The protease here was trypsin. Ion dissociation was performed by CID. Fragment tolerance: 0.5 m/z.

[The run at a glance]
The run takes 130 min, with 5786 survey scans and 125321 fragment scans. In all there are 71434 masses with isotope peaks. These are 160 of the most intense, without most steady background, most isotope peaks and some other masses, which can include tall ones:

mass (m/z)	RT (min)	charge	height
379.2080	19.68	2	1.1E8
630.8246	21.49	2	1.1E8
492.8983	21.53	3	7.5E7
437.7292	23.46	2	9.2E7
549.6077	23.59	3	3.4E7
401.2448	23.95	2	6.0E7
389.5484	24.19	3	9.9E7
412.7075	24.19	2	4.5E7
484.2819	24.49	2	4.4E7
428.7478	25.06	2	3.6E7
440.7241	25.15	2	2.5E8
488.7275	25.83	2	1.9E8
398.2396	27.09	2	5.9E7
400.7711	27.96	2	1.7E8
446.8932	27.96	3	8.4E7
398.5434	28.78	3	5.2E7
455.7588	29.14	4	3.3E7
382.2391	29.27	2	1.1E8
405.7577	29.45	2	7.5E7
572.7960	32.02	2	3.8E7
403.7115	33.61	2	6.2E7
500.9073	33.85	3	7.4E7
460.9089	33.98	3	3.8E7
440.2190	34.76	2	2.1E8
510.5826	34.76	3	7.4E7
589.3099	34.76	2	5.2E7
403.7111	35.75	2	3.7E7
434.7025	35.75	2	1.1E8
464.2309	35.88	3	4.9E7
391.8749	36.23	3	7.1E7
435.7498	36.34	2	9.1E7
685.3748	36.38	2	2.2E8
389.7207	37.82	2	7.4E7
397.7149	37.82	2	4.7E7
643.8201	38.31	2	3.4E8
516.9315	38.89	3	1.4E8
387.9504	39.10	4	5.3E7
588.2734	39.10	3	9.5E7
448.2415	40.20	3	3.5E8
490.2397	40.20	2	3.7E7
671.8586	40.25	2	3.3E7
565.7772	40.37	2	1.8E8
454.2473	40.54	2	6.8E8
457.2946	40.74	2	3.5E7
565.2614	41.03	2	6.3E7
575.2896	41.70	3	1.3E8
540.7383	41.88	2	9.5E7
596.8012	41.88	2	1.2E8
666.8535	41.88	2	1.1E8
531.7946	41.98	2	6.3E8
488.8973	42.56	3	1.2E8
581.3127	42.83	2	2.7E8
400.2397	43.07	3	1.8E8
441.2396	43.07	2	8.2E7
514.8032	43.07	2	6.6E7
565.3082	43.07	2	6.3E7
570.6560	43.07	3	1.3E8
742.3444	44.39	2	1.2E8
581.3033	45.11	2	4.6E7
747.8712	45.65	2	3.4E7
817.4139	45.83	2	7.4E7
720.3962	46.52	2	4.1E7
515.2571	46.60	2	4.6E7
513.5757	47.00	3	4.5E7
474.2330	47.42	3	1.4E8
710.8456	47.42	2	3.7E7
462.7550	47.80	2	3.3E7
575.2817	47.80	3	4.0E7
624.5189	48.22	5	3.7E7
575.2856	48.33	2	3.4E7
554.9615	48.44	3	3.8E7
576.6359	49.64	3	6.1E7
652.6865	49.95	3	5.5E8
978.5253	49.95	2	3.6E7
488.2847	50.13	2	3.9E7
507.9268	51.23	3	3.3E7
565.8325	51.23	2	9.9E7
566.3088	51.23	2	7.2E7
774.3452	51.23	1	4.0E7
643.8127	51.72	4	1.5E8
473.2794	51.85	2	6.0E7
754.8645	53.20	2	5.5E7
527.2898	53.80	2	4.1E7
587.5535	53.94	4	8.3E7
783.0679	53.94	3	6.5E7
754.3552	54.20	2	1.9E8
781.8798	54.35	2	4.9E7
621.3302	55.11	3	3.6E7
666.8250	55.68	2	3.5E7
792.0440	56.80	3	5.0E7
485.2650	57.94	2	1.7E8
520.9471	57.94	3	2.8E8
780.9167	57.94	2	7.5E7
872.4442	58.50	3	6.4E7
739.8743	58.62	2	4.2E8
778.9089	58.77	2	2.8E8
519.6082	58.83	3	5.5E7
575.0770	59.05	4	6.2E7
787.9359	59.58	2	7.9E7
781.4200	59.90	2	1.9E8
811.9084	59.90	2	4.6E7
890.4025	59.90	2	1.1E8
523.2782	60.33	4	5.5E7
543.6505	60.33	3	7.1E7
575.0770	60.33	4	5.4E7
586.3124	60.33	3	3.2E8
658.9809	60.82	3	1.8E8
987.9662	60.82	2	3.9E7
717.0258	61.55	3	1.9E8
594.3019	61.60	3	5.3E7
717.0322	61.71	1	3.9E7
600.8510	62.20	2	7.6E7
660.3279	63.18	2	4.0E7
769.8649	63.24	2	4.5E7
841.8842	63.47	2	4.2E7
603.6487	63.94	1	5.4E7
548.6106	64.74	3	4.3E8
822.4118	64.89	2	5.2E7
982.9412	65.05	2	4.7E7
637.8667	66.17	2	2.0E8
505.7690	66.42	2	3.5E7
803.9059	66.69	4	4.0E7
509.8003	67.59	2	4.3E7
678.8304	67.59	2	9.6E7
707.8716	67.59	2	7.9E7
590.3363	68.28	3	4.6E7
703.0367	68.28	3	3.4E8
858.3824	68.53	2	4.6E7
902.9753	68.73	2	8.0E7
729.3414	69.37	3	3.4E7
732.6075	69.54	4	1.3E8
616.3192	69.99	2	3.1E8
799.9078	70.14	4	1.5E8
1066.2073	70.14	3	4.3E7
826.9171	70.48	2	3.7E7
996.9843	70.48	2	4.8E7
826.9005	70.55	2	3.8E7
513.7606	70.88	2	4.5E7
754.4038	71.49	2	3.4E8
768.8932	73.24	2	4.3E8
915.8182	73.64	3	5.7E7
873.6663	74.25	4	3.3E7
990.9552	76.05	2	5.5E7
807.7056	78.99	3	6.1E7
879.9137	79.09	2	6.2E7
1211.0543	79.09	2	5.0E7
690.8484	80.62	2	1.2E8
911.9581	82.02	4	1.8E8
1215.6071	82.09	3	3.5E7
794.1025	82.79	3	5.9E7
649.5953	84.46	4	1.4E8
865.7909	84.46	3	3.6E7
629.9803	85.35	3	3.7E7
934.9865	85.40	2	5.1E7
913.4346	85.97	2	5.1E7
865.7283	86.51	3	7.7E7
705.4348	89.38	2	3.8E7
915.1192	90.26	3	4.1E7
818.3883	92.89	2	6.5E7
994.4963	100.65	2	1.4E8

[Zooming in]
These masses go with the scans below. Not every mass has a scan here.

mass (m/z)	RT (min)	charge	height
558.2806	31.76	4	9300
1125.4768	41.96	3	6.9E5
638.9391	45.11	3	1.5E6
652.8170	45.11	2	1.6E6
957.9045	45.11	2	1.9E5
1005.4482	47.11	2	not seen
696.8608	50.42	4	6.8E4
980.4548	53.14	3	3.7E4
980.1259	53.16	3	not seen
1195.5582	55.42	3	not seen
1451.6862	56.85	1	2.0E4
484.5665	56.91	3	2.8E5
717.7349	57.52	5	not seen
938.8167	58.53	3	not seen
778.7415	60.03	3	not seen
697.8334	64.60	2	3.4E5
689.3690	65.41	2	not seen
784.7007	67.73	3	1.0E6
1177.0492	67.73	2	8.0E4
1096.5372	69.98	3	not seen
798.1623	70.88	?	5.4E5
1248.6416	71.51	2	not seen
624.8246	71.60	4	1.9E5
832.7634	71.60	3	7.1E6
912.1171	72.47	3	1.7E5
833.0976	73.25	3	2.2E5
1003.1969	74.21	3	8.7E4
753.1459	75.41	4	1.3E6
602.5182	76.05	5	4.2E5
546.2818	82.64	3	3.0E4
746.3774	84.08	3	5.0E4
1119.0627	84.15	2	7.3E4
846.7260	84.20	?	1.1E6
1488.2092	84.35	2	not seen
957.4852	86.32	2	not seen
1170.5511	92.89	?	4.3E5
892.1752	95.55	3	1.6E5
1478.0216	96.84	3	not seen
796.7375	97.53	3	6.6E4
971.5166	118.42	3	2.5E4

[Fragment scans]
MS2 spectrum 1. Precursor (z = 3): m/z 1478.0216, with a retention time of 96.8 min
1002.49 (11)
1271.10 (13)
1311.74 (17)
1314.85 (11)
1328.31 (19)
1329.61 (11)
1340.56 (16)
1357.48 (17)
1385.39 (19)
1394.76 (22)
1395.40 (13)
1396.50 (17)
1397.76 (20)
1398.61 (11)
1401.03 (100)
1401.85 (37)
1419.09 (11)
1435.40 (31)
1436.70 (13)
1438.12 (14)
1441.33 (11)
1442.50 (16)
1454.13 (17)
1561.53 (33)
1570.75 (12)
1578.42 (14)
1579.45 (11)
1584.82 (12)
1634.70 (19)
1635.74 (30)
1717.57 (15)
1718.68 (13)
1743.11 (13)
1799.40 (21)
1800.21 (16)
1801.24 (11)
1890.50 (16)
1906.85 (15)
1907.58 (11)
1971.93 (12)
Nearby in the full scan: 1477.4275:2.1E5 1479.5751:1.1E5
Assigned peaks:
  1311.74 y11
  1340.56 y24++
  1394.76 b24-H2O++
  1396.50 y25++
  1397.76 y36+++
  1454.13 y26++
  1561.53 b27++
  1971.93 b34++
Likeliest peptide: LKPESM[Oxidation]YETWEDDLDGIHIVAFAEEADPDGYEFLETLK
P(correct): 50%
Lower-ranked matches: LKP[Oxidation]ESMYETWEDDLDGIHIVAFAEEADPDGYEFLETLK [10%]; something unlisted [40%]

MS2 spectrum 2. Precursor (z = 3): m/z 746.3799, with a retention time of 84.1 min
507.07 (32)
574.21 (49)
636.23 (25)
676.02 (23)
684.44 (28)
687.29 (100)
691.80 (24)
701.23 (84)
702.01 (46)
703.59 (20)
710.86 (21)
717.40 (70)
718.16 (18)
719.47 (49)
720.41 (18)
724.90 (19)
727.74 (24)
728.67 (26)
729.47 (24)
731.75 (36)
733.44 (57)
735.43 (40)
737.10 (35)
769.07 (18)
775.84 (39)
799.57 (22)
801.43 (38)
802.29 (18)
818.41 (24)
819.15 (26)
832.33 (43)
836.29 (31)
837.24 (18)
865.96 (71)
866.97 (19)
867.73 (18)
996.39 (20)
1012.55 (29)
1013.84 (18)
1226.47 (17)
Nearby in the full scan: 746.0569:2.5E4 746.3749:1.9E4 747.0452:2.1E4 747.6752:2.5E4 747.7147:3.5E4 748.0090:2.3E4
Assigned peaks:
  507.07 y9++ or b4
  574.21 y5
  636.23 b5
  687.29 y6
  701.23 y12++
  719.47 b12++
  775.84 b13++
  801.43 y14++
  818.41 b7-H2O
  832.33 b14++
  836.29 b7
  837.24 b7 M+1
  865.96 y15++
  996.39 b8
  1012.55 y9
Likeliest peptide: VFFIESIC[Carbamidomethyl]NDPDIIAENIK
P(correct): 90%

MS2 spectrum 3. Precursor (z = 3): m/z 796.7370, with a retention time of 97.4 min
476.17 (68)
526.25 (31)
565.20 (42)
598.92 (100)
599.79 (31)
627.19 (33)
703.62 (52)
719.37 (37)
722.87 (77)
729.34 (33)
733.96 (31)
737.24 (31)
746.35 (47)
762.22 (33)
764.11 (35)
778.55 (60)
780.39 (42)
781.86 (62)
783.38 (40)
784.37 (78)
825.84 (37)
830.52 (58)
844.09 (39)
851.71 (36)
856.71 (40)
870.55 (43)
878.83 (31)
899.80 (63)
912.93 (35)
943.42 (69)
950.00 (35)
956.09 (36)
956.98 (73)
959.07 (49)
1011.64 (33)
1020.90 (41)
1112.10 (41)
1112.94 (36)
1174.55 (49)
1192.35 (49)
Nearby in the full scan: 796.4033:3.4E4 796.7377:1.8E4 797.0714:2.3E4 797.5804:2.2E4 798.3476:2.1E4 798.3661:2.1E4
Assigned peaks:
  476.17 y4
  598.92 y11++
  627.19 y12++
  722.87 b14++
  830.52 y7
  899.80 b17++
  943.42 y8
  959.07 y18++
  1020.90 b19++
Likeliest peptide: ELDLSNNC[Carbamidomethyl]MGGPGVLQLLESLK as its M+1 isotope
P(correct): 80%
Lower-ranked matches: something unlisted [20%]

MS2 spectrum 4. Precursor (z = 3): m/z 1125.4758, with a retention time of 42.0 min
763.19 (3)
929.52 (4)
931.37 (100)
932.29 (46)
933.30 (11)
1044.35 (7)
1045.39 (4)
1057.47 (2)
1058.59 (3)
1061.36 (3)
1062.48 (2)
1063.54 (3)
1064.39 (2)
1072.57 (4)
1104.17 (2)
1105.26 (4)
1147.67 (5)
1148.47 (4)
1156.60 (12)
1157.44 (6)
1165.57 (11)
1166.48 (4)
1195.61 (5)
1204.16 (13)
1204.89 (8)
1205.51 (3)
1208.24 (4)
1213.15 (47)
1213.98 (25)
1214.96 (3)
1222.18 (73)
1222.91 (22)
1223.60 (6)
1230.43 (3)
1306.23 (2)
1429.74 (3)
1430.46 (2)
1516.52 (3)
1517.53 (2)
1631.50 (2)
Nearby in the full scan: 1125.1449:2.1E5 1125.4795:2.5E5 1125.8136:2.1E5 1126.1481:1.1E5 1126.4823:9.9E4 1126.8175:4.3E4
Assigned peaks:
  763.19 y7
  929.52 b18++
  931.37 y9
  1044.35 y10
  1045.39 y10 M+1
  1072.57 b21++
  1156.60 b23-H2O++
  1165.57 b23++
  1222.18 b24++
  1230.43 y12
  1306.23 b26++
  1429.74 y28++
  1516.52 y15
  1517.53 y15 M+1
  1631.50 y16
Likeliest peptide: EAEGEGNTGSDHQSTELDGTQDAIPAGDESEAR as its M+1 isotope
P(correct): 90%

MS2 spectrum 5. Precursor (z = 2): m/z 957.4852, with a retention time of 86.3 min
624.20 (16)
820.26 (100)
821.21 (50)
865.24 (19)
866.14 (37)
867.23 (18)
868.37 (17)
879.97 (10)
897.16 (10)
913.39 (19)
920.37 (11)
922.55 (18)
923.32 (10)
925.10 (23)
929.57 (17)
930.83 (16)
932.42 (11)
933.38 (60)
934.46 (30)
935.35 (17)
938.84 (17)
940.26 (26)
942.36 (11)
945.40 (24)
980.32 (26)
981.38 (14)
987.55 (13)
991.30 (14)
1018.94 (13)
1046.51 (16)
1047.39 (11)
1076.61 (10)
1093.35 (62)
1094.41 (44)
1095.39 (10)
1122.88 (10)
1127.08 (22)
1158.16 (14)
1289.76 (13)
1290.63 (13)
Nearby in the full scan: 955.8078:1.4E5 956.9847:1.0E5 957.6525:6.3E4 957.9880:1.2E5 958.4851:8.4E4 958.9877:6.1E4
Assigned peaks:
  624.20 y6
  820.26 y8
  821.21 y8 M+1
  867.23 b7
  933.38 y9
  934.46 y9 M+1
  980.32 b8
  981.38 b8 M+1
  1046.51 y10
  1047.39 y10 M+1
  1093.35 b9
  1094.41 b9 M+1
Likeliest peptide: LAM[Oxidation]QEFMILPVGASSFR as its M+1 isotope
P(correct): 40%
Lower-ranked matches: LAMQ[Deamidated]EFM[Oxidation]ILPVGASSFR [15%]; something unlisted [45%]

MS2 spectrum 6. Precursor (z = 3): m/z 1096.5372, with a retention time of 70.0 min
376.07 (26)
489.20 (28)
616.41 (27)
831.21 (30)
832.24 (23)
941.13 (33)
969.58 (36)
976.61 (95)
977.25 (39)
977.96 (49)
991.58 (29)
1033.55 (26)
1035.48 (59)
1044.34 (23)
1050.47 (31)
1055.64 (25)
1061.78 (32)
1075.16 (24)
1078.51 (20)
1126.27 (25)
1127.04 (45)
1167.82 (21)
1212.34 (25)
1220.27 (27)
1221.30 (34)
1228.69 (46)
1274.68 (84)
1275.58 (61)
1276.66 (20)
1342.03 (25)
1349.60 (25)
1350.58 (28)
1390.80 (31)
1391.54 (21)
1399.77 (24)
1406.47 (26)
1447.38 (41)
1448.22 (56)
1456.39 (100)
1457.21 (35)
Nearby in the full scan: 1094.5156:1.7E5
Assigned peaks:
  376.07 y3
  489.20 y4
  831.21 y7
  941.13 b17++
  969.58 y18++
  991.58 b18++
  1033.55 y19++
  1035.48 b9
  1044.34 y9
  1126.27 y20++
  1221.30 b10
  1228.69 b22++
  1349.60 b11
  1350.58 b24++
  1399.77 b25++
  1406.47 y12
  1456.39 b26++
Likeliest peptide: LNDHFPLVVWQTGSGTQTNM[Oxidation]NVNEVISNR as its M+1 isotope
P(correct): 90%

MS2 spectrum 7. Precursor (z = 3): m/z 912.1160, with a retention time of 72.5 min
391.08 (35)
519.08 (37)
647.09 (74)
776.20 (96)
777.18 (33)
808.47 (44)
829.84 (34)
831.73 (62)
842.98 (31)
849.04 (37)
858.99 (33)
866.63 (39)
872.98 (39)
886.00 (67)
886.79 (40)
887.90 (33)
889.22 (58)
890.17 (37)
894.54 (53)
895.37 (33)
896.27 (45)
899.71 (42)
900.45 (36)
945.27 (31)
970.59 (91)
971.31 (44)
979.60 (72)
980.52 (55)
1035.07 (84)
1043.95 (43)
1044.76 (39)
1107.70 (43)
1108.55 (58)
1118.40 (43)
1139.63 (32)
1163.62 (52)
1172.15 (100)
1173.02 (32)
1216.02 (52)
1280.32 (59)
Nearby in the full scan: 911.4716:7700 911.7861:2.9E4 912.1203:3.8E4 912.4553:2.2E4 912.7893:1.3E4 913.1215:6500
Assigned peaks:
  391.08 y3
  519.08 y4
  647.09 y5
  776.20 y6
  777.18 y6 M+1
  808.47 b14++
  858.99 b15++
  889.22 y7
  890.17 y7 M+1
  979.60 b17++
  1043.95 b18++
  1118.40 y9
  1172.15 b20++
  1216.02 b21++
  1280.32 b22++
Likeliest peptide: EITSHFQTTLTDIQTQIEQQSER as its M+1 isotope
P(correct): 90%

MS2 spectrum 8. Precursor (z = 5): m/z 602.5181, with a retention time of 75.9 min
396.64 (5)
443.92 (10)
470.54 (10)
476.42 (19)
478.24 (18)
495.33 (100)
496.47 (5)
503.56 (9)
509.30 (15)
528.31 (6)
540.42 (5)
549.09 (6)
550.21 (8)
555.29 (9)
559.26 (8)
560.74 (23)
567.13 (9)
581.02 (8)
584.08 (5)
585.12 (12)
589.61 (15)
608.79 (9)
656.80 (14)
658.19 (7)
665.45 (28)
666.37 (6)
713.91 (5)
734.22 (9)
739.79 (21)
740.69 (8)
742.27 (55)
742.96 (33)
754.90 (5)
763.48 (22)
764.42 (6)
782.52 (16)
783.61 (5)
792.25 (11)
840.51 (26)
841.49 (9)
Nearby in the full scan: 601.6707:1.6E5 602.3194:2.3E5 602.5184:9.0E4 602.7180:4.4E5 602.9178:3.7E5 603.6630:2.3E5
Assigned peaks:
  478.24 y10++
  495.33 y15+++
  509.30 y5-NH3
  550.21 b5
  559.26 b11++
  560.74 y17+++
  608.79 b12++
  665.45 b13++
  713.91 b14++
  742.27 y15++
  763.48 b15++
  792.25 b8 or y16++
  840.51 y17++
Likeliest peptide: HIADLAGNPDLVLPVPAFNVIN[Deamidated]GGSHAGNK
P(correct): 45%
Lower-ranked matches: HIADLAGNPDLVLPVPAFN[Deamidated]VINGGSHAGNK [15%]; HIADLAGNPDLVLPVPAFNVINGGSHAGN[Deamidated]K [10%]; something unlisted [30%]

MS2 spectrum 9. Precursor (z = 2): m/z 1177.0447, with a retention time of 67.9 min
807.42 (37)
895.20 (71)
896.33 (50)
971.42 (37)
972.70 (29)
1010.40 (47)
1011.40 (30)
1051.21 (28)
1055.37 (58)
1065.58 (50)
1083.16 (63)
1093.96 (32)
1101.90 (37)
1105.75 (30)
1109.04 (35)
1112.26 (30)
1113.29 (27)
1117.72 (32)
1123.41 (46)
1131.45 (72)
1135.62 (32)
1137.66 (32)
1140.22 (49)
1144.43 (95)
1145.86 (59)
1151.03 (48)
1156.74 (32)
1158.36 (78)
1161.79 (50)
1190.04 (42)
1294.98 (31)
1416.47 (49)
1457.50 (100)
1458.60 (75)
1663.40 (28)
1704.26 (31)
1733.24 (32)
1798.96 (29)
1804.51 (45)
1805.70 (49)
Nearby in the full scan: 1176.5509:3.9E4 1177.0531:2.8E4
Assigned peaks:
  807.42 b8
  895.20 y7
  896.33 y7 M+1
  1010.40 y8
  1011.40 y8 M+1
  1416.47 y11
  1457.50 b13
  1458.60 b13 M+1
  1798.96 b16
  1804.51 y15
  1805.70 y15 M+1
Likeliest peptide: ILAHLTGTEFMQDPDEEFMK as its M+1 isotope
P(correct): 60%
Lower-ranked matches: something unlisted [40%]

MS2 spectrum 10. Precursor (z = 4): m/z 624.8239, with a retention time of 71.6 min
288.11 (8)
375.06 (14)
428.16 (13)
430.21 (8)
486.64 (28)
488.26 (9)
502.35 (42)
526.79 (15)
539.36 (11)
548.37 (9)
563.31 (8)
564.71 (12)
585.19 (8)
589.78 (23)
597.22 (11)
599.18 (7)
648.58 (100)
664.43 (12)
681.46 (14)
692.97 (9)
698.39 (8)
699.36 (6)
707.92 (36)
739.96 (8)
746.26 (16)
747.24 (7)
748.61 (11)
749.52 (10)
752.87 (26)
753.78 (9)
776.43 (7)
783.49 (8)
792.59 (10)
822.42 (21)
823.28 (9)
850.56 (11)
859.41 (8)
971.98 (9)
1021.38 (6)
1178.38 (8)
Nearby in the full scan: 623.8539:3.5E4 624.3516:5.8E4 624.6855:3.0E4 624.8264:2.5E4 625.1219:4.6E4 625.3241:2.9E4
Assigned peaks:
  564.71 y10++
  585.19 b12++
  597.22 b6
  664.43 y12++
  707.92 y13++
  776.43 y22+++
  822.42 y7-NH3
  823.28 y7-NH3 M+1
  850.56 y16++
Likeliest peptide: IGDVVLSIDGISAQGMTHLEAQNK
P(correct): 90%

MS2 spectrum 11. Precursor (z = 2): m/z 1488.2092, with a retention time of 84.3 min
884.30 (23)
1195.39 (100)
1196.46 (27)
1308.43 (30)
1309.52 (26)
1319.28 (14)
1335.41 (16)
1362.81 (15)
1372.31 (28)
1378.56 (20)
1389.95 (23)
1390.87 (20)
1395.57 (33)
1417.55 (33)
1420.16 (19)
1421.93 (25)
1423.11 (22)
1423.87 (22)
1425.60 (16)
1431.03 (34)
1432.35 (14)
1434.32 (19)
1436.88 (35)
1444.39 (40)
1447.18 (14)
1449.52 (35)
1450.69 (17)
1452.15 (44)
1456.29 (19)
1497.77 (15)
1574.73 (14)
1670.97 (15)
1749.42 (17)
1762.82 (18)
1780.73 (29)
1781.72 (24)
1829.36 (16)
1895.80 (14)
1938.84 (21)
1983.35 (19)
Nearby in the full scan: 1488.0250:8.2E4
Assigned peaks:
  1195.39 y10
  1196.46 y10 M+1
  1308.43 y11
  1309.52 y11 M+1
  1449.52 b14-H2O
  1450.69 b14-H2O M+1
  1762.82 b17-H2O
  1780.73 b17
  1781.72 b17 M+1
Likeliest peptide: VTATYNQSPASFLSSILPSQPDYC[Carbamidomethyl]NSK
P(correct): 60%
Lower-ranked matches: something unlisted [40%]

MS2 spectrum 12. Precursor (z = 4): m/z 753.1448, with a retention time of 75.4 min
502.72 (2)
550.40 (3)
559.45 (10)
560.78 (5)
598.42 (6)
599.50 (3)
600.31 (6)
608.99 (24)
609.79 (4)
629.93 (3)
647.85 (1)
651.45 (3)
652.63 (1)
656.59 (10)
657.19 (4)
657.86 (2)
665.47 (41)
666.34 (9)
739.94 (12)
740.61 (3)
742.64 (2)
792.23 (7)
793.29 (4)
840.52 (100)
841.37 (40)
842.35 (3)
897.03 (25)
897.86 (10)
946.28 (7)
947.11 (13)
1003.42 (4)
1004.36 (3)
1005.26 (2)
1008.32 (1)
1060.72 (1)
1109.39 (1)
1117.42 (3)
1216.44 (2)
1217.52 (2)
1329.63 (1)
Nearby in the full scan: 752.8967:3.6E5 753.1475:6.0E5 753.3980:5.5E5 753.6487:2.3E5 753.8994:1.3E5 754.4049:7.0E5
Assigned peaks:
  502.72 b10++
  559.45 b11++
  560.78 y17+++
  598.42 y18+++
  608.99 b12++
  665.47 b13++
  739.94 y22+++
  792.23 b8
  793.29 b8 M+1
  840.52 y17++
  897.03 y18++
  946.28 y19++
  1117.42 b11
  1329.63 b13
Likeliest peptide: HIADLAGNPDLVLPVPAFNVINGGSHAGN[Deamidated]K as its M+1 isotope
P(correct): 65%
Lower-ranked matches: HIADLAGNPDLVLPVPAFN[Deamidated]VINGGSHAGNK as its M+1 isotope [20%]; something unlisted [15%]

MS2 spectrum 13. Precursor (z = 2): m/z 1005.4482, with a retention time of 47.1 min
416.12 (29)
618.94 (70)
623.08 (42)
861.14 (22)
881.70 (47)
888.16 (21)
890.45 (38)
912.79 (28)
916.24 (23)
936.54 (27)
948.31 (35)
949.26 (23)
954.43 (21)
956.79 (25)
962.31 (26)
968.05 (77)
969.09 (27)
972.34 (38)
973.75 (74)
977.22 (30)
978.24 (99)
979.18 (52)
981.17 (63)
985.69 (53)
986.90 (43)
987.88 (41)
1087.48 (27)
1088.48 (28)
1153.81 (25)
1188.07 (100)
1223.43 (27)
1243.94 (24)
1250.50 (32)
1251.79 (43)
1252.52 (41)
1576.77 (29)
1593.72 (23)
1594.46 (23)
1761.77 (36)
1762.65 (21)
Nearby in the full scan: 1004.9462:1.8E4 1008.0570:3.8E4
Assigned peaks:
  416.12 y4
  912.79 y16++
  1087.48 y10
  1088.48 b10-H2O
  1250.50 y11
  1576.77 b14-NH3
  1593.72 b14
Likeliest peptide: GQC[Carbamidomethyl]PSTQYPSQDMLPGSR as its M+1 isotope
P(correct): 60%
Lower-ranked matches: something unlisted [40%]

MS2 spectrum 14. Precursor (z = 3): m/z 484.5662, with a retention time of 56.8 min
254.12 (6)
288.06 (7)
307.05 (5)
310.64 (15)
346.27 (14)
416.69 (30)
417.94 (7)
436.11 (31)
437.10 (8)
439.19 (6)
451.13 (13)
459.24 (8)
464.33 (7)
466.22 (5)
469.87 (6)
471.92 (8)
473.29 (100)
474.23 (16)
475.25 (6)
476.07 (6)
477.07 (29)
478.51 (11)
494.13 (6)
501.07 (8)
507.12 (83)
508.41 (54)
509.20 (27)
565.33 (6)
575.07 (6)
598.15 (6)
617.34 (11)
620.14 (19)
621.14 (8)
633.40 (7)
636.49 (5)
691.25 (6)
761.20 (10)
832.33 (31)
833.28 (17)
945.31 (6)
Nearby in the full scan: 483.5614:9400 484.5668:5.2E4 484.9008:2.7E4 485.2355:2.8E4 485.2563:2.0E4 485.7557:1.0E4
Assigned peaks:
  254.12 y4++
  307.05 y2
  310.64 y5++
  346.27 y6++
  416.69 b8++
  436.11 y3
  437.10 y3 M+1
  439.19 y8++
  464.33 b9-H2O++
  473.29 b9++
  478.51 parent-H2O+++
  507.12 y4
  508.41 b10++
  575.07 b5
  617.34 y11++
  620.14 y5
  621.14 y5 M+1
  691.25 y6
  761.20 b7
  832.33 b8
  833.28 b8 M+1
  945.31 b9
Likeliest peptide: AFNELGEALAEC[Carbamidomethyl]K
P(correct): 99%

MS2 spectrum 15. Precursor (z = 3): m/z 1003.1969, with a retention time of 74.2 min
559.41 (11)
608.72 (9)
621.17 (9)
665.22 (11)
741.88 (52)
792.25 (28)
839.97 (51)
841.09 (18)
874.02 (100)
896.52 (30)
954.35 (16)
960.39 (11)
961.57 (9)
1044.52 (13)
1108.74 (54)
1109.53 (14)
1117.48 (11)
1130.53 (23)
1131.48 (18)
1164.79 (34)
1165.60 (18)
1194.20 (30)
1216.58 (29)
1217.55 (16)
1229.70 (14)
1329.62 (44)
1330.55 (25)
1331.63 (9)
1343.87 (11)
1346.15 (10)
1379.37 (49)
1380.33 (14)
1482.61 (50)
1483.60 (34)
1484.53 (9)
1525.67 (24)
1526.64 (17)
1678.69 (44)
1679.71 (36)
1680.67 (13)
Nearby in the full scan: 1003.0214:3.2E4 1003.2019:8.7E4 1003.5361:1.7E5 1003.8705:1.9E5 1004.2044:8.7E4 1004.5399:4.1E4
Assigned peaks:
  559.41 b11++
  608.72 b12++
  621.17 b6
  665.22 b13++
  741.88 y15++
  792.25 b8
  839.97 y17++
  874.02 b26+++
  896.52 y18++
  954.35 y10
  1108.74 y22++
  1117.48 b11
  1194.20 y24++
  1216.58 b12
  1217.55 b12 M+1
  1229.70 y25++
  1329.62 b13
  1330.55 b13 M+1
  1343.87 y27++
  1346.15 b27++
  1379.37 y28++
  1482.61 y15
  1483.60 y15 M+1
  1525.67 b15
  1526.64 b15 M+1
  1678.69 y17
  1679.71 y17 M+1
Likeliest peptide: HIADLAGNPDLVLPVPAFNVINGGSHAGNK
P(correct): 90%

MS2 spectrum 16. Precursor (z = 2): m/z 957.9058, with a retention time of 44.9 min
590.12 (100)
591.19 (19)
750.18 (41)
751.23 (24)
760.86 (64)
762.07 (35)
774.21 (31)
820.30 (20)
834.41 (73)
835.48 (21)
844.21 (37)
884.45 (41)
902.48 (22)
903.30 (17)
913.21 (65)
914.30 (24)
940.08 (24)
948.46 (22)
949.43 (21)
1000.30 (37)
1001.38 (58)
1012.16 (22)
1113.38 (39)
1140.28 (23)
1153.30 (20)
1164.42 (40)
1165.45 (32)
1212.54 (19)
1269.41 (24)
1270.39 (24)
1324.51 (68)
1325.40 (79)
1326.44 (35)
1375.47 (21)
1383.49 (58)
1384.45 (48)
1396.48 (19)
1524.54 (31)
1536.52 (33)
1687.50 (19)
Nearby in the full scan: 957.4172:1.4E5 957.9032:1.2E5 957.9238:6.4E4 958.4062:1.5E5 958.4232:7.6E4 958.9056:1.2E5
Assigned peaks:
  590.12 y5
  591.19 y5 M+1
  750.18 y6
  751.23 y6 M+1
  760.86 y12++
  774.21 b6
  834.41 y13++
  902.48 b7
  913.21 y7
  914.30 y7 M+1
  948.46 parent-H2O++
  1001.38 b8
  1012.16 y8
  1140.28 y9
  1164.42 b9
  1165.45 b9 M+1
  1269.41 y10
  1324.51 b10
  1383.49 y11
  1384.45 y11 M+1
  1536.52 b12
Likeliest peptide: FVFHNEQVYC[Carbamidomethyl]PDC[Carbamidomethyl]AK as its M+1 isotope
P(correct): 90%

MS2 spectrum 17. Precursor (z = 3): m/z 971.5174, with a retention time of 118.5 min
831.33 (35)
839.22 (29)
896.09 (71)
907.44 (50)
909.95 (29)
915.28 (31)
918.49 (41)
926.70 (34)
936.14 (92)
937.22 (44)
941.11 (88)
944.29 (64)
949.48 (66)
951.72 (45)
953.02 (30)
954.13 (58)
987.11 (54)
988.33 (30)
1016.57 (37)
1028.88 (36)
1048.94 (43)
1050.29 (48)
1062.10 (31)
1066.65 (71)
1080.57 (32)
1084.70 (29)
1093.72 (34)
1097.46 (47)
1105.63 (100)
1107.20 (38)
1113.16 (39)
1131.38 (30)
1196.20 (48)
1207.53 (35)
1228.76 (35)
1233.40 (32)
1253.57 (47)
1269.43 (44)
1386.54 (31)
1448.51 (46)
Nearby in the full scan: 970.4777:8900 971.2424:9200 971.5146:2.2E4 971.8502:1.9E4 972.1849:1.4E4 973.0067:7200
Assigned peaks:
  839.22 y15++
  1048.94 y20++
  1105.63 y21++
  1269.43 b24++
Likeliest peptide: NVLIFDLGGGTFDVSILTIEDGIFEVK as its M+1 isotope
P(correct): 35%
Lower-ranked matches: something unlisted [65%]

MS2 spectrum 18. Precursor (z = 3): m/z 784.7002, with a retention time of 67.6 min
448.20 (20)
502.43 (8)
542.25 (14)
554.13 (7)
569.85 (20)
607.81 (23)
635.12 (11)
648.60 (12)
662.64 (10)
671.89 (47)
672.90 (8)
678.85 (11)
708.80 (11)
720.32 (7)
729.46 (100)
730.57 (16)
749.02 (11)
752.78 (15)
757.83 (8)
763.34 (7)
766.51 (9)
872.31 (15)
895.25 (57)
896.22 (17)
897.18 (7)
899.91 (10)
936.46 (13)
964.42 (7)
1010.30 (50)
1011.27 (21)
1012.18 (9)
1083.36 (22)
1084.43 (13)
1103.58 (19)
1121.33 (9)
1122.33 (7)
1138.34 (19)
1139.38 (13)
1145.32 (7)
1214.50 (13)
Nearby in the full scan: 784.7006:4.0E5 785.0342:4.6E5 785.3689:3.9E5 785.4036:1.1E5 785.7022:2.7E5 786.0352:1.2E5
Assigned peaks:
  448.20 y7++
  542.25 b10++
  554.13 y4
  569.85 y9++
  607.81 b11++
  635.12 y10++
  671.89 b12++
  708.80 y11++
  720.32 b13-H2O++
  729.46 b13++
  895.25 y7
  896.22 y7 M+1
  899.91 b16++
  936.46 b9
  964.42 b17++
  1010.30 y8
  1011.27 y8 M+1
  1083.36 b10
  1084.43 b10 M+1
  1103.58 b19++
  1121.33 y9-NH3
  1122.33 y9-NH3 M+1
  1138.34 y9
  1139.38 y9 M+1
  1214.50 b11
Likeliest peptide: ILAHLTGTEFMQDPDEEFMK
P(correct): 90%

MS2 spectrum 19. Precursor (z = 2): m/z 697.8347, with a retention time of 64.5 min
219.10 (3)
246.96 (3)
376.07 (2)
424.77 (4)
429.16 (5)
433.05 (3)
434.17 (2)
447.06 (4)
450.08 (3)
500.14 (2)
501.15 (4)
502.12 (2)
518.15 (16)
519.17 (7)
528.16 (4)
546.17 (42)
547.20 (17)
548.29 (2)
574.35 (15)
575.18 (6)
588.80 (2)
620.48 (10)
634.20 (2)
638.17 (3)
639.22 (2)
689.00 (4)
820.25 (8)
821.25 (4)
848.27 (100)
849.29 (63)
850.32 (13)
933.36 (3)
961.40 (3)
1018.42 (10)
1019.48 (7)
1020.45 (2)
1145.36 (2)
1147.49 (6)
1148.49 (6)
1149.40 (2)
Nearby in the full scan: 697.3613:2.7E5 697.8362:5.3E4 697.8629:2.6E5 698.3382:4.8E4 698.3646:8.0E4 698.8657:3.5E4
Against scan 14, this peptide measures about 57.02 Da lighter. Shifted by that mass, divided by the ion's charge: scan 14's y4 to 450.08, y6 to 634.20, y11++ to 588.80.
Assigned peaks:
  219.10 b2
  433.05 y4-NH3
  450.08 y4
  546.17 y5-NH3
  588.80 y11++
  634.20 y6
  820.25 y8
  821.25 y8 M+1
  933.36 y9
  1145.36 b11
Likeliest peptide: AFNELGEALAECK
P(correct): 70%
Lower-ranked matches: something unlisted [30%]

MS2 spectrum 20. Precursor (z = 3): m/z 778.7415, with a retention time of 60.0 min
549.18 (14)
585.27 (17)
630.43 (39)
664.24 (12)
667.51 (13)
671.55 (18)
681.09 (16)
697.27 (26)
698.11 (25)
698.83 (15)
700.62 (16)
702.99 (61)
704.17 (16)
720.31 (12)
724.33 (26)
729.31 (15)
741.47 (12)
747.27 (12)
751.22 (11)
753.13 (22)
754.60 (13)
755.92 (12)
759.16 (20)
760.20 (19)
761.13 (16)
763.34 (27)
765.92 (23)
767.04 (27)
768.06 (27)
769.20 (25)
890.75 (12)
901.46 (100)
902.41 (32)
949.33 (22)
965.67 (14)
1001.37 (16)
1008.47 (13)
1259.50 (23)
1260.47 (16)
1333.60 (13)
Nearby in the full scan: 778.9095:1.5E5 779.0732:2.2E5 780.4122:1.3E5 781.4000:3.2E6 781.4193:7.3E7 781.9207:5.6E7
Assigned peaks:
  630.43 b6
  667.51 y12++
  702.99 y6
  704.17 y6 M+1
  724.33 y20+++ or y13++
  759.16 b7
  901.46 y16++
  965.67 y17++
  1001.37 b9
  1333.60 y12
Likeliest peptide: YAGLKPEELPTCESLKDTIAR
P(correct): 80%
Lower-ranked matches: LTGMAFRVPTPNVSVVDLTC[Carbamidomethyl]R as its M+1 isotope [10%]

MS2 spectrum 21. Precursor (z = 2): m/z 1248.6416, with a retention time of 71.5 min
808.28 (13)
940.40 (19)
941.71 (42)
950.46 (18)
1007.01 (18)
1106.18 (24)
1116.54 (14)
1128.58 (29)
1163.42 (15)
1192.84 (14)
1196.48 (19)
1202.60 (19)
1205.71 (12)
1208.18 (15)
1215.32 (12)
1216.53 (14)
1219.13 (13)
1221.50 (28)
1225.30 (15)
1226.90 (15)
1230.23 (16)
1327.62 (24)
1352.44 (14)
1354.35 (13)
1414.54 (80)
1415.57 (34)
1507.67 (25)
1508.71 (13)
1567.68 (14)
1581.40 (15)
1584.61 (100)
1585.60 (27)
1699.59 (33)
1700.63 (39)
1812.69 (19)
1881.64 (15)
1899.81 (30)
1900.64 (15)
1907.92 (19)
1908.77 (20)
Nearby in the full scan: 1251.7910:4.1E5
Assigned peaks:
  940.40 y8
  950.46 y18++
  1007.01 y19++
  1106.18 y21++
  1128.58 y10
  1163.42 y22++
  1327.62 y12
  1414.54 y13
  1415.57 y13 M+1
  1567.68 y15-NH3
  1584.61 y15
  1585.60 y15 M+1
  1699.59 y16
  1700.63 y16 M+1
  1812.69 y17
  1899.81 y18
  1900.64 y18 M+1
  1907.92 b19
  1908.77 b19 M+1
Likeliest peptide: IGDVVLSIDGISAQGMTHLEAQNK
P(correct): 99%

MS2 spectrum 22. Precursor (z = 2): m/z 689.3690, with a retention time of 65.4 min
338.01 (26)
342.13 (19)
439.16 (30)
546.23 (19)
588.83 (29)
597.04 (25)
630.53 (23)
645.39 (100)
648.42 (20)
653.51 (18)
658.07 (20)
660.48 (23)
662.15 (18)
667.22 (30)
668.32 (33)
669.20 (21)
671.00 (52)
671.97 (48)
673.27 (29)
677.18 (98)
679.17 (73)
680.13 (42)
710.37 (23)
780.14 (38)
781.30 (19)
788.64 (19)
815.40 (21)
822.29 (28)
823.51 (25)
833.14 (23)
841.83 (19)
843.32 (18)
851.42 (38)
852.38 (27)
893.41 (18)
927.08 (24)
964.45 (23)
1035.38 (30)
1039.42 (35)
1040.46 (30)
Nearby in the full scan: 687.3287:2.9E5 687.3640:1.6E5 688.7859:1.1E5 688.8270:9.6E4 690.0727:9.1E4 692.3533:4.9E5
Assigned peaks: -
Likeliest peptide: no confident match

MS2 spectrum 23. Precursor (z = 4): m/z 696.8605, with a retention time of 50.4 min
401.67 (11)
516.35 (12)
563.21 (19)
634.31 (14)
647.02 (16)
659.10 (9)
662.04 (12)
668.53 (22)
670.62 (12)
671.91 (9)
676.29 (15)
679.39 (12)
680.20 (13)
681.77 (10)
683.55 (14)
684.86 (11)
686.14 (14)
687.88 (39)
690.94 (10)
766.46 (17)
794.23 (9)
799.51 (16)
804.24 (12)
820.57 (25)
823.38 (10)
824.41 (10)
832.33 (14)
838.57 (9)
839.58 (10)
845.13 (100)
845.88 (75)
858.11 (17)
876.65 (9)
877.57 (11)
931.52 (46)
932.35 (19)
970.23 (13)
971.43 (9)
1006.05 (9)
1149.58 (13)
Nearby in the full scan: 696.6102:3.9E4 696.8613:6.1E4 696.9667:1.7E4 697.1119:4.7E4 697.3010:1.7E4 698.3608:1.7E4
Assigned peaks:
  679.39 b14++
  838.57 y25+++
  845.13 b10
  1149.58 y22++
Likeliest peptide: EAAGSASAAELVYHLAGALGTELQDLAR
P(correct): 60%
Lower-ranked matches: something unlisted [40%]

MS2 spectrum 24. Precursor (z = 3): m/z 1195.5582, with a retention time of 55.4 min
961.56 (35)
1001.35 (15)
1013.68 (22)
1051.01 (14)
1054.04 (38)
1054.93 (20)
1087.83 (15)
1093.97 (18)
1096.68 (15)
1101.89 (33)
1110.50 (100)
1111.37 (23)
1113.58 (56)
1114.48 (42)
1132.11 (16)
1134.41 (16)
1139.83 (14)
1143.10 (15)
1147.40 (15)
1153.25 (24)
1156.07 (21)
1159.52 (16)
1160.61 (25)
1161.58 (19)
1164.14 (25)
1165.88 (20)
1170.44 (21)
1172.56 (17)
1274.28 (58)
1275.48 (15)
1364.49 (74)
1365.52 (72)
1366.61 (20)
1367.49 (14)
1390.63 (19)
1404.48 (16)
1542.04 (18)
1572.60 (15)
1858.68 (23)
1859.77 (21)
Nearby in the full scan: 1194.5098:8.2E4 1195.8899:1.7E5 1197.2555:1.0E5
Assigned peaks:
  961.56 y17++
  1054.04 b17++
  1110.50 b18++ or y19++
  1159.52 b19++
  1274.28 y22++
  1364.49 y12
  1365.52 y12 M+1
  1542.04 y26++
Likeliest peptide: RESEKENYLSEHC[Carbamidomethyl]PPLHIPGSMSEVQELC[Carbamidomethyl]K as its M+1 isotope
P(correct): 75%
Lower-ranked matches: something unlisted [25%]

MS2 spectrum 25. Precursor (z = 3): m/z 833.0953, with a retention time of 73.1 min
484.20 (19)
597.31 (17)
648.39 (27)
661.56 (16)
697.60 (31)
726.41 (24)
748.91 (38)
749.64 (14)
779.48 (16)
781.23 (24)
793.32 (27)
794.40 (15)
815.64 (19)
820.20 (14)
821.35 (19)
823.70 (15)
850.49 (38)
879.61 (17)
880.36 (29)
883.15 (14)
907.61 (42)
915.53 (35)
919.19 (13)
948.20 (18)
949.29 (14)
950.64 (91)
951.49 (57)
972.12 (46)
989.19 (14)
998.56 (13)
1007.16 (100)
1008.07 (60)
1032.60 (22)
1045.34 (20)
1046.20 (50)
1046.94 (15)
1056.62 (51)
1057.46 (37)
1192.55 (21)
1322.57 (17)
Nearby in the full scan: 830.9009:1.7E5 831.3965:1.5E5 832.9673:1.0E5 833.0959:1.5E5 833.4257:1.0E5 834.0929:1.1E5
Assigned peaks:
  484.20 b5
  597.31 b6
  793.32 y15++
  821.35 y7-H2O
  850.49 y16++
  950.64 y18++
  1007.16 y19++
  1056.62 y20++
  1192.55 y23++
Likeliest peptide: IGDVVLSIDGISAQGMTHLEAQNK as its M+1 isotope
P(correct): 80%
Lower-ranked matches: something unlisted [20%]

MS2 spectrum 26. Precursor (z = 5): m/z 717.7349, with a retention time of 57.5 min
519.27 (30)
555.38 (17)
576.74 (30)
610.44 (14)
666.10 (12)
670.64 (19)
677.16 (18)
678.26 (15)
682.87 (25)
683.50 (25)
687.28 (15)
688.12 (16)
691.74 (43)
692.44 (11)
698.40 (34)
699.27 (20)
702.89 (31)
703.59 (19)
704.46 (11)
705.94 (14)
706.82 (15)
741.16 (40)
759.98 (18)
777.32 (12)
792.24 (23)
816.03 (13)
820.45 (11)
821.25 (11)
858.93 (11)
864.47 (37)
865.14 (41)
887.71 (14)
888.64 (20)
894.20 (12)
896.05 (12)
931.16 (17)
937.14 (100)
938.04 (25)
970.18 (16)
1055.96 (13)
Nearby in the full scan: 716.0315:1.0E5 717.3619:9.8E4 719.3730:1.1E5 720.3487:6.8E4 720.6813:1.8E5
Assigned peaks:
  519.27 b8++
  677.16 y5
  682.87 y12++
  741.16 b18+++
  864.47 y15++
  937.14 b24+++
Likeliest peptide: R[Deamidated]ESEKENYLSEHC[Carbamidomethyl]PPLHIPGSMSEVQELC[Carbamidomethyl]K
P(correct): 15%
Lower-ranked matches: RESEKEN[Deamidated]YLSEHC[Carbamidomethyl]PPLHIPGSMSEVQELC[Carbamidomethyl]K [15%]; RESEKENYLSEHC[Carbamidomethyl]PPLHIPGSMSEVQ[Deamidated]ELC[Carbamidomethyl]K [5%]; something unlisted [65%]

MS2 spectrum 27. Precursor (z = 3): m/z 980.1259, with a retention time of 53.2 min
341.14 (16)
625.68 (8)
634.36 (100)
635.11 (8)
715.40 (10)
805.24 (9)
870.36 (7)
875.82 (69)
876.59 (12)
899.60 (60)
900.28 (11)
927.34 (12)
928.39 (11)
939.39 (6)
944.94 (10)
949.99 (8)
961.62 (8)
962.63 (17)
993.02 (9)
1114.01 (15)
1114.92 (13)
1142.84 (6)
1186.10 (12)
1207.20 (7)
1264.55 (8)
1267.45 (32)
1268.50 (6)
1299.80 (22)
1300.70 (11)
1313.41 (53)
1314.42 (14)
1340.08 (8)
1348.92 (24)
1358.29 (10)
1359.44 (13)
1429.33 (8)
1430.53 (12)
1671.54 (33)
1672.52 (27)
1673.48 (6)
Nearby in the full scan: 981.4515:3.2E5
Assigned peaks:
  341.14 y3
  634.36 y11++
  805.24 y21+++
  870.36 y7
  875.82 y23+++ or b16-H2O++
  899.60 y24+++
  993.02 y17++
  1114.01 y19++
  1207.20 y21++
  1264.55 y22++
  1267.45 y11
  1268.50 y11 M+1
  1299.80 b23++
  1313.41 y23++
  1348.92 y24++
  1671.54 b15
  1672.52 b15 M+1
Likeliest peptide: LEAPDADELPRSDFDPGQDTYQHPPK
P(correct): 90%

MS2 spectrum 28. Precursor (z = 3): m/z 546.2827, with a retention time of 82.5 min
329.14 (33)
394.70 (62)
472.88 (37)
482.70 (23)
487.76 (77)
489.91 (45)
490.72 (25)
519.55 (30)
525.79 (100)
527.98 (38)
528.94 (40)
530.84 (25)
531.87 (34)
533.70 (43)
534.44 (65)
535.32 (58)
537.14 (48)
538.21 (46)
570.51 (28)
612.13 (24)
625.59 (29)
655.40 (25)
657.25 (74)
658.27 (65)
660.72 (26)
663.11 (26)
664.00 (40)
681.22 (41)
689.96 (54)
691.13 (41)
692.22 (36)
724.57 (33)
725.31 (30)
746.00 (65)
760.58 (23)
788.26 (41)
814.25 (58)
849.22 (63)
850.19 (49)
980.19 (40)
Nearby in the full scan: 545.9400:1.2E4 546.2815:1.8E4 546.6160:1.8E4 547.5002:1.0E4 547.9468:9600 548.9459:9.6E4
Assigned peaks:
  394.70 y7++
  487.76 y9++
  657.25 y6
  660.72 b12++ or y12++
  663.11 b6
  724.57 y13++
  746.00 b14++
  788.26 y7
  849.22 b8
  980.19 b9
Likeliest peptide: STETMIGEMINLGLK
P(correct): 90%

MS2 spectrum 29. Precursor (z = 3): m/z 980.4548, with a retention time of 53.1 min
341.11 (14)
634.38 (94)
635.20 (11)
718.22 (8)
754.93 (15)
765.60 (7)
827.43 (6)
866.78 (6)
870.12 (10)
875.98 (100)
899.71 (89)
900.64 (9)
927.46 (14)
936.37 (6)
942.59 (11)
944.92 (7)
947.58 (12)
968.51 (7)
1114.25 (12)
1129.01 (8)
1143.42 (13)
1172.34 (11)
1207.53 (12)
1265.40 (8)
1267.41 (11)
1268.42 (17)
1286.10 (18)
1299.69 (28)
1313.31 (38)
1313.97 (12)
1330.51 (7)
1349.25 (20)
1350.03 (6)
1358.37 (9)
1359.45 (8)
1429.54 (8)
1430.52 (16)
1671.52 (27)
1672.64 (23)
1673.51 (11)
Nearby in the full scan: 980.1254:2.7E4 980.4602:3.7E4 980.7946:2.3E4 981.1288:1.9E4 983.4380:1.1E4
Assigned peaks:
  341.11 y3
  634.38 y11++
  765.60 y13++
  827.43 b15-H2O++
  870.12 y7
  875.98 b16-H2O++ or y23+++
  899.71 y24+++
  942.59 y25+++
  944.92 y16++
  1114.25 y19++
  1207.53 b11
  1267.41 y11
  1299.69 b23++
  1313.31 y23++
  1671.52 b15
  1672.64 b15 M+1
Likeliest peptide: LEAPDADELPRSDFDPGQDTYQHPPK as its M+1 isotope
P(correct): 70%
Lower-ranked matches: LEAPDADELPR[Deamidated]SDFDPGQDTYQHPPK [10%]; something unlisted [20%]

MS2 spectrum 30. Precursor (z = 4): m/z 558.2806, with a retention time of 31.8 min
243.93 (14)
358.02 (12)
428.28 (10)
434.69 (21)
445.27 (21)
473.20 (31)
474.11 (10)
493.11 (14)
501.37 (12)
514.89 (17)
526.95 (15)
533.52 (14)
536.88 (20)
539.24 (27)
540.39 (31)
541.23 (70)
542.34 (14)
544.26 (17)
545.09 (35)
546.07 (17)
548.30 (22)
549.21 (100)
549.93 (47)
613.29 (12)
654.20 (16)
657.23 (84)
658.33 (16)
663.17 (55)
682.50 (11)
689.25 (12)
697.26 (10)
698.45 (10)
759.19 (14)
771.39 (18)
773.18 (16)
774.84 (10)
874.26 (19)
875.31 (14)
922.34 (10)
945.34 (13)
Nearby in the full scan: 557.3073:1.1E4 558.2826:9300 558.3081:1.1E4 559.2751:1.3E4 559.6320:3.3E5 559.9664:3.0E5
Assigned peaks:
  243.93 b2 or y2
  501.37 y5
  545.09 b10++
  663.17 y19+++ or b19+++
  689.25 y7
  771.39 b14++
  922.34 b17++
  945.34 y18++
Likeliest peptide: NEPEVAKPHSPPEETSISGPK
P(correct): 90%

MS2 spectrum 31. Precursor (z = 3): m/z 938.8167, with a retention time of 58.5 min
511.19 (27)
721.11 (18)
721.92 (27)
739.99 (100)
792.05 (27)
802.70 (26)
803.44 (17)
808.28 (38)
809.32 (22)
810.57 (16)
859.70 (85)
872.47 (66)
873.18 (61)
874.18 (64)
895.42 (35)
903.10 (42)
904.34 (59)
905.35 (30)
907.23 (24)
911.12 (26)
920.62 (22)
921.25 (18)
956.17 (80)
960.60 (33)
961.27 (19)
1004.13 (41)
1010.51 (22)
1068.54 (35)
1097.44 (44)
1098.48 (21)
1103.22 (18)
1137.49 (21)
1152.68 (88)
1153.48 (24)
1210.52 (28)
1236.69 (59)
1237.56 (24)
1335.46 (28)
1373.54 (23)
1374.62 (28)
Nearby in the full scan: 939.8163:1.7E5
Assigned peaks:
  511.19 y5
  721.11 b15++
  802.70 b16++
  808.28 y8
  809.32 y8 M+1
  859.70 b17++
  895.42 y9
  903.10 b18++
  904.34 b10
  905.35 b10 M+1
  907.23 y17++
  956.17 y18++
  960.60 b19++
  1004.13 b20++
  1010.51 y10
  1068.54 y21++
  1097.44 y11
  1152.68 b23++
  1210.52 y12
  1236.69 b25++
  1373.54 y13
Likeliest peptide: GPARPSLPGAPPDEVYLSDSPAEPAPVK
P(correct): 90%

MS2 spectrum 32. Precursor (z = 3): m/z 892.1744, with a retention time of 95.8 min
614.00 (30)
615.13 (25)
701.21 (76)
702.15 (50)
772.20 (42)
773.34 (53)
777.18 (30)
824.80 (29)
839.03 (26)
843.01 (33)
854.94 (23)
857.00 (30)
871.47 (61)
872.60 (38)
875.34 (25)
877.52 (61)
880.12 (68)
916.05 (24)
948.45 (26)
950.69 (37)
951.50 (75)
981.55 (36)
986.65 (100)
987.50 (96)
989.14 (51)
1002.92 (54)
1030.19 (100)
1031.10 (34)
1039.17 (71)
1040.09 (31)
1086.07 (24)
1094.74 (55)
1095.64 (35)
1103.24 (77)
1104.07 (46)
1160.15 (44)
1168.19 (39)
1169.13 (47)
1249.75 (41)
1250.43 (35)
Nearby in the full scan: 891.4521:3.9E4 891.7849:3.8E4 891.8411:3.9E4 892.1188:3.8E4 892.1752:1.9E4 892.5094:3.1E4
Assigned peaks: -
Likeliest peptide: unknown

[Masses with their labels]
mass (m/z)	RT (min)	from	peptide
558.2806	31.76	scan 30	NEPEVAKPHSPPEETSISGPK
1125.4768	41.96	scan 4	EAEGEGNTGSDHQSTELDGTQDAIPAGDESEAR as its M+1 isotope
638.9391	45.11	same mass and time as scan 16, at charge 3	FVFHNEQVYC[Carbamidomethyl]PDC[Carbamidomethyl]AK as its M+1 isotope
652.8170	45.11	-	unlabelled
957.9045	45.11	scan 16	FVFHNEQVYC[Carbamidomethyl]PDC[Carbamidomethyl]AK as its M+1 isotope
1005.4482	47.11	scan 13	GQC[Carbamidomethyl]PSTQYPSQDMLPGSR as its M+1 isotope (uncertain)
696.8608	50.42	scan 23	EAAGSASAAELVYHLAGALGTELQDLAR (uncertain)
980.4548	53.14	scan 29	LEAPDADELPRSDFDPGQDTYQHPPK as its M+1 isotope (uncertain)
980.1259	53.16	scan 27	LEAPDADELPRSDFDPGQDTYQHPPK
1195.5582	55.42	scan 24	RESEKENYLSEHC[Carbamidomethyl]PPLHIPGSMSEVQELC[Carbamidomethyl]K as its M+1 isotope (uncertain)
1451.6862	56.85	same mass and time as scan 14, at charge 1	AFNELGEALAEC[Carbamidomethyl]K
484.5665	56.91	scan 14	AFNELGEALAEC[Carbamidomethyl]K
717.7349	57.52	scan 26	R[Deamidated]ESEKENYLSEHC[Carbamidomethyl]PPLHIPGSMSEVQELC[Carbamidomethyl]K (only a guess)
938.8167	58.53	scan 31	GPARPSLPGAPPDEVYLSDSPAEPAPVK
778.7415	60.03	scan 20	YAGLKPEELPTCESLKDTIAR (uncertain)
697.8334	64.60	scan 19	AFNELGEALAECK (uncertain)
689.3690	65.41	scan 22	unlabelled
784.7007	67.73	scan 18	ILAHLTGTEFMQDPDEEFMK
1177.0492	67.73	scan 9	ILAHLTGTEFMQDPDEEFMK as its M+1 isotope (uncertain)
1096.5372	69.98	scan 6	LNDHFPLVVWQTGSGTQTNM[Oxidation]NVNEVISNR as its M+1 isotope
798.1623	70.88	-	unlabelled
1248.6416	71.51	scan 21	IGDVVLSIDGISAQGMTHLEAQNK
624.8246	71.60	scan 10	IGDVVLSIDGISAQGMTHLEAQNK
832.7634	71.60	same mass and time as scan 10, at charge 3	IGDVVLSIDGISAQGMTHLEAQNK
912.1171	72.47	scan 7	EITSHFQTTLTDIQTQIEQQSER as its M+1 isotope
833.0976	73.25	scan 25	IGDVVLSIDGISAQGMTHLEAQNK as its M+1 isotope (uncertain)
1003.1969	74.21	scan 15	HIADLAGNPDLVLPVPAFNVINGGSHAGNK
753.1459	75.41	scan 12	HIADLAGNPDLVLPVPAFNVINGGSHAGN[Deamidated]K as its M+1 isotope (uncertain)
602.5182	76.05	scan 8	HIADLAGNPDLVLPVPAFNVIN[Deamidated]GGSHAGNK (only a guess)
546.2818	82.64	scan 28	STETMIGEMINLGLK
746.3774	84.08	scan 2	VFFIESIC[Carbamidomethyl]NDPDIIAENIK
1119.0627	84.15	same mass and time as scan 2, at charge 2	VFFIESIC[Carbamidomethyl]NDPDIIAENIK
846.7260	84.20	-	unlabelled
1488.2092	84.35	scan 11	VTATYNQSPASFLSSILPSQPDYC[Carbamidomethyl]NSK (uncertain)
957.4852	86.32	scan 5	LAM[Oxidation]QEFMILPVGASSFR as its M+1 isotope (only a guess)
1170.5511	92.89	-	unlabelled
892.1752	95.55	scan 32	unlabelled
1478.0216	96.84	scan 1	LKPESM[Oxidation]YETWEDDLDGIHIVAFAEEADPDGYEFLETLK (uncertain)
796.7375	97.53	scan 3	ELDLSNNC[Carbamidomethyl]MGGPGVLQLLESLK as its M+1 isotope (uncertain)
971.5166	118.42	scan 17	NVLIFDLGGGTFDVSILTIEDGIFEVK as its M+1 isotope (only a guess)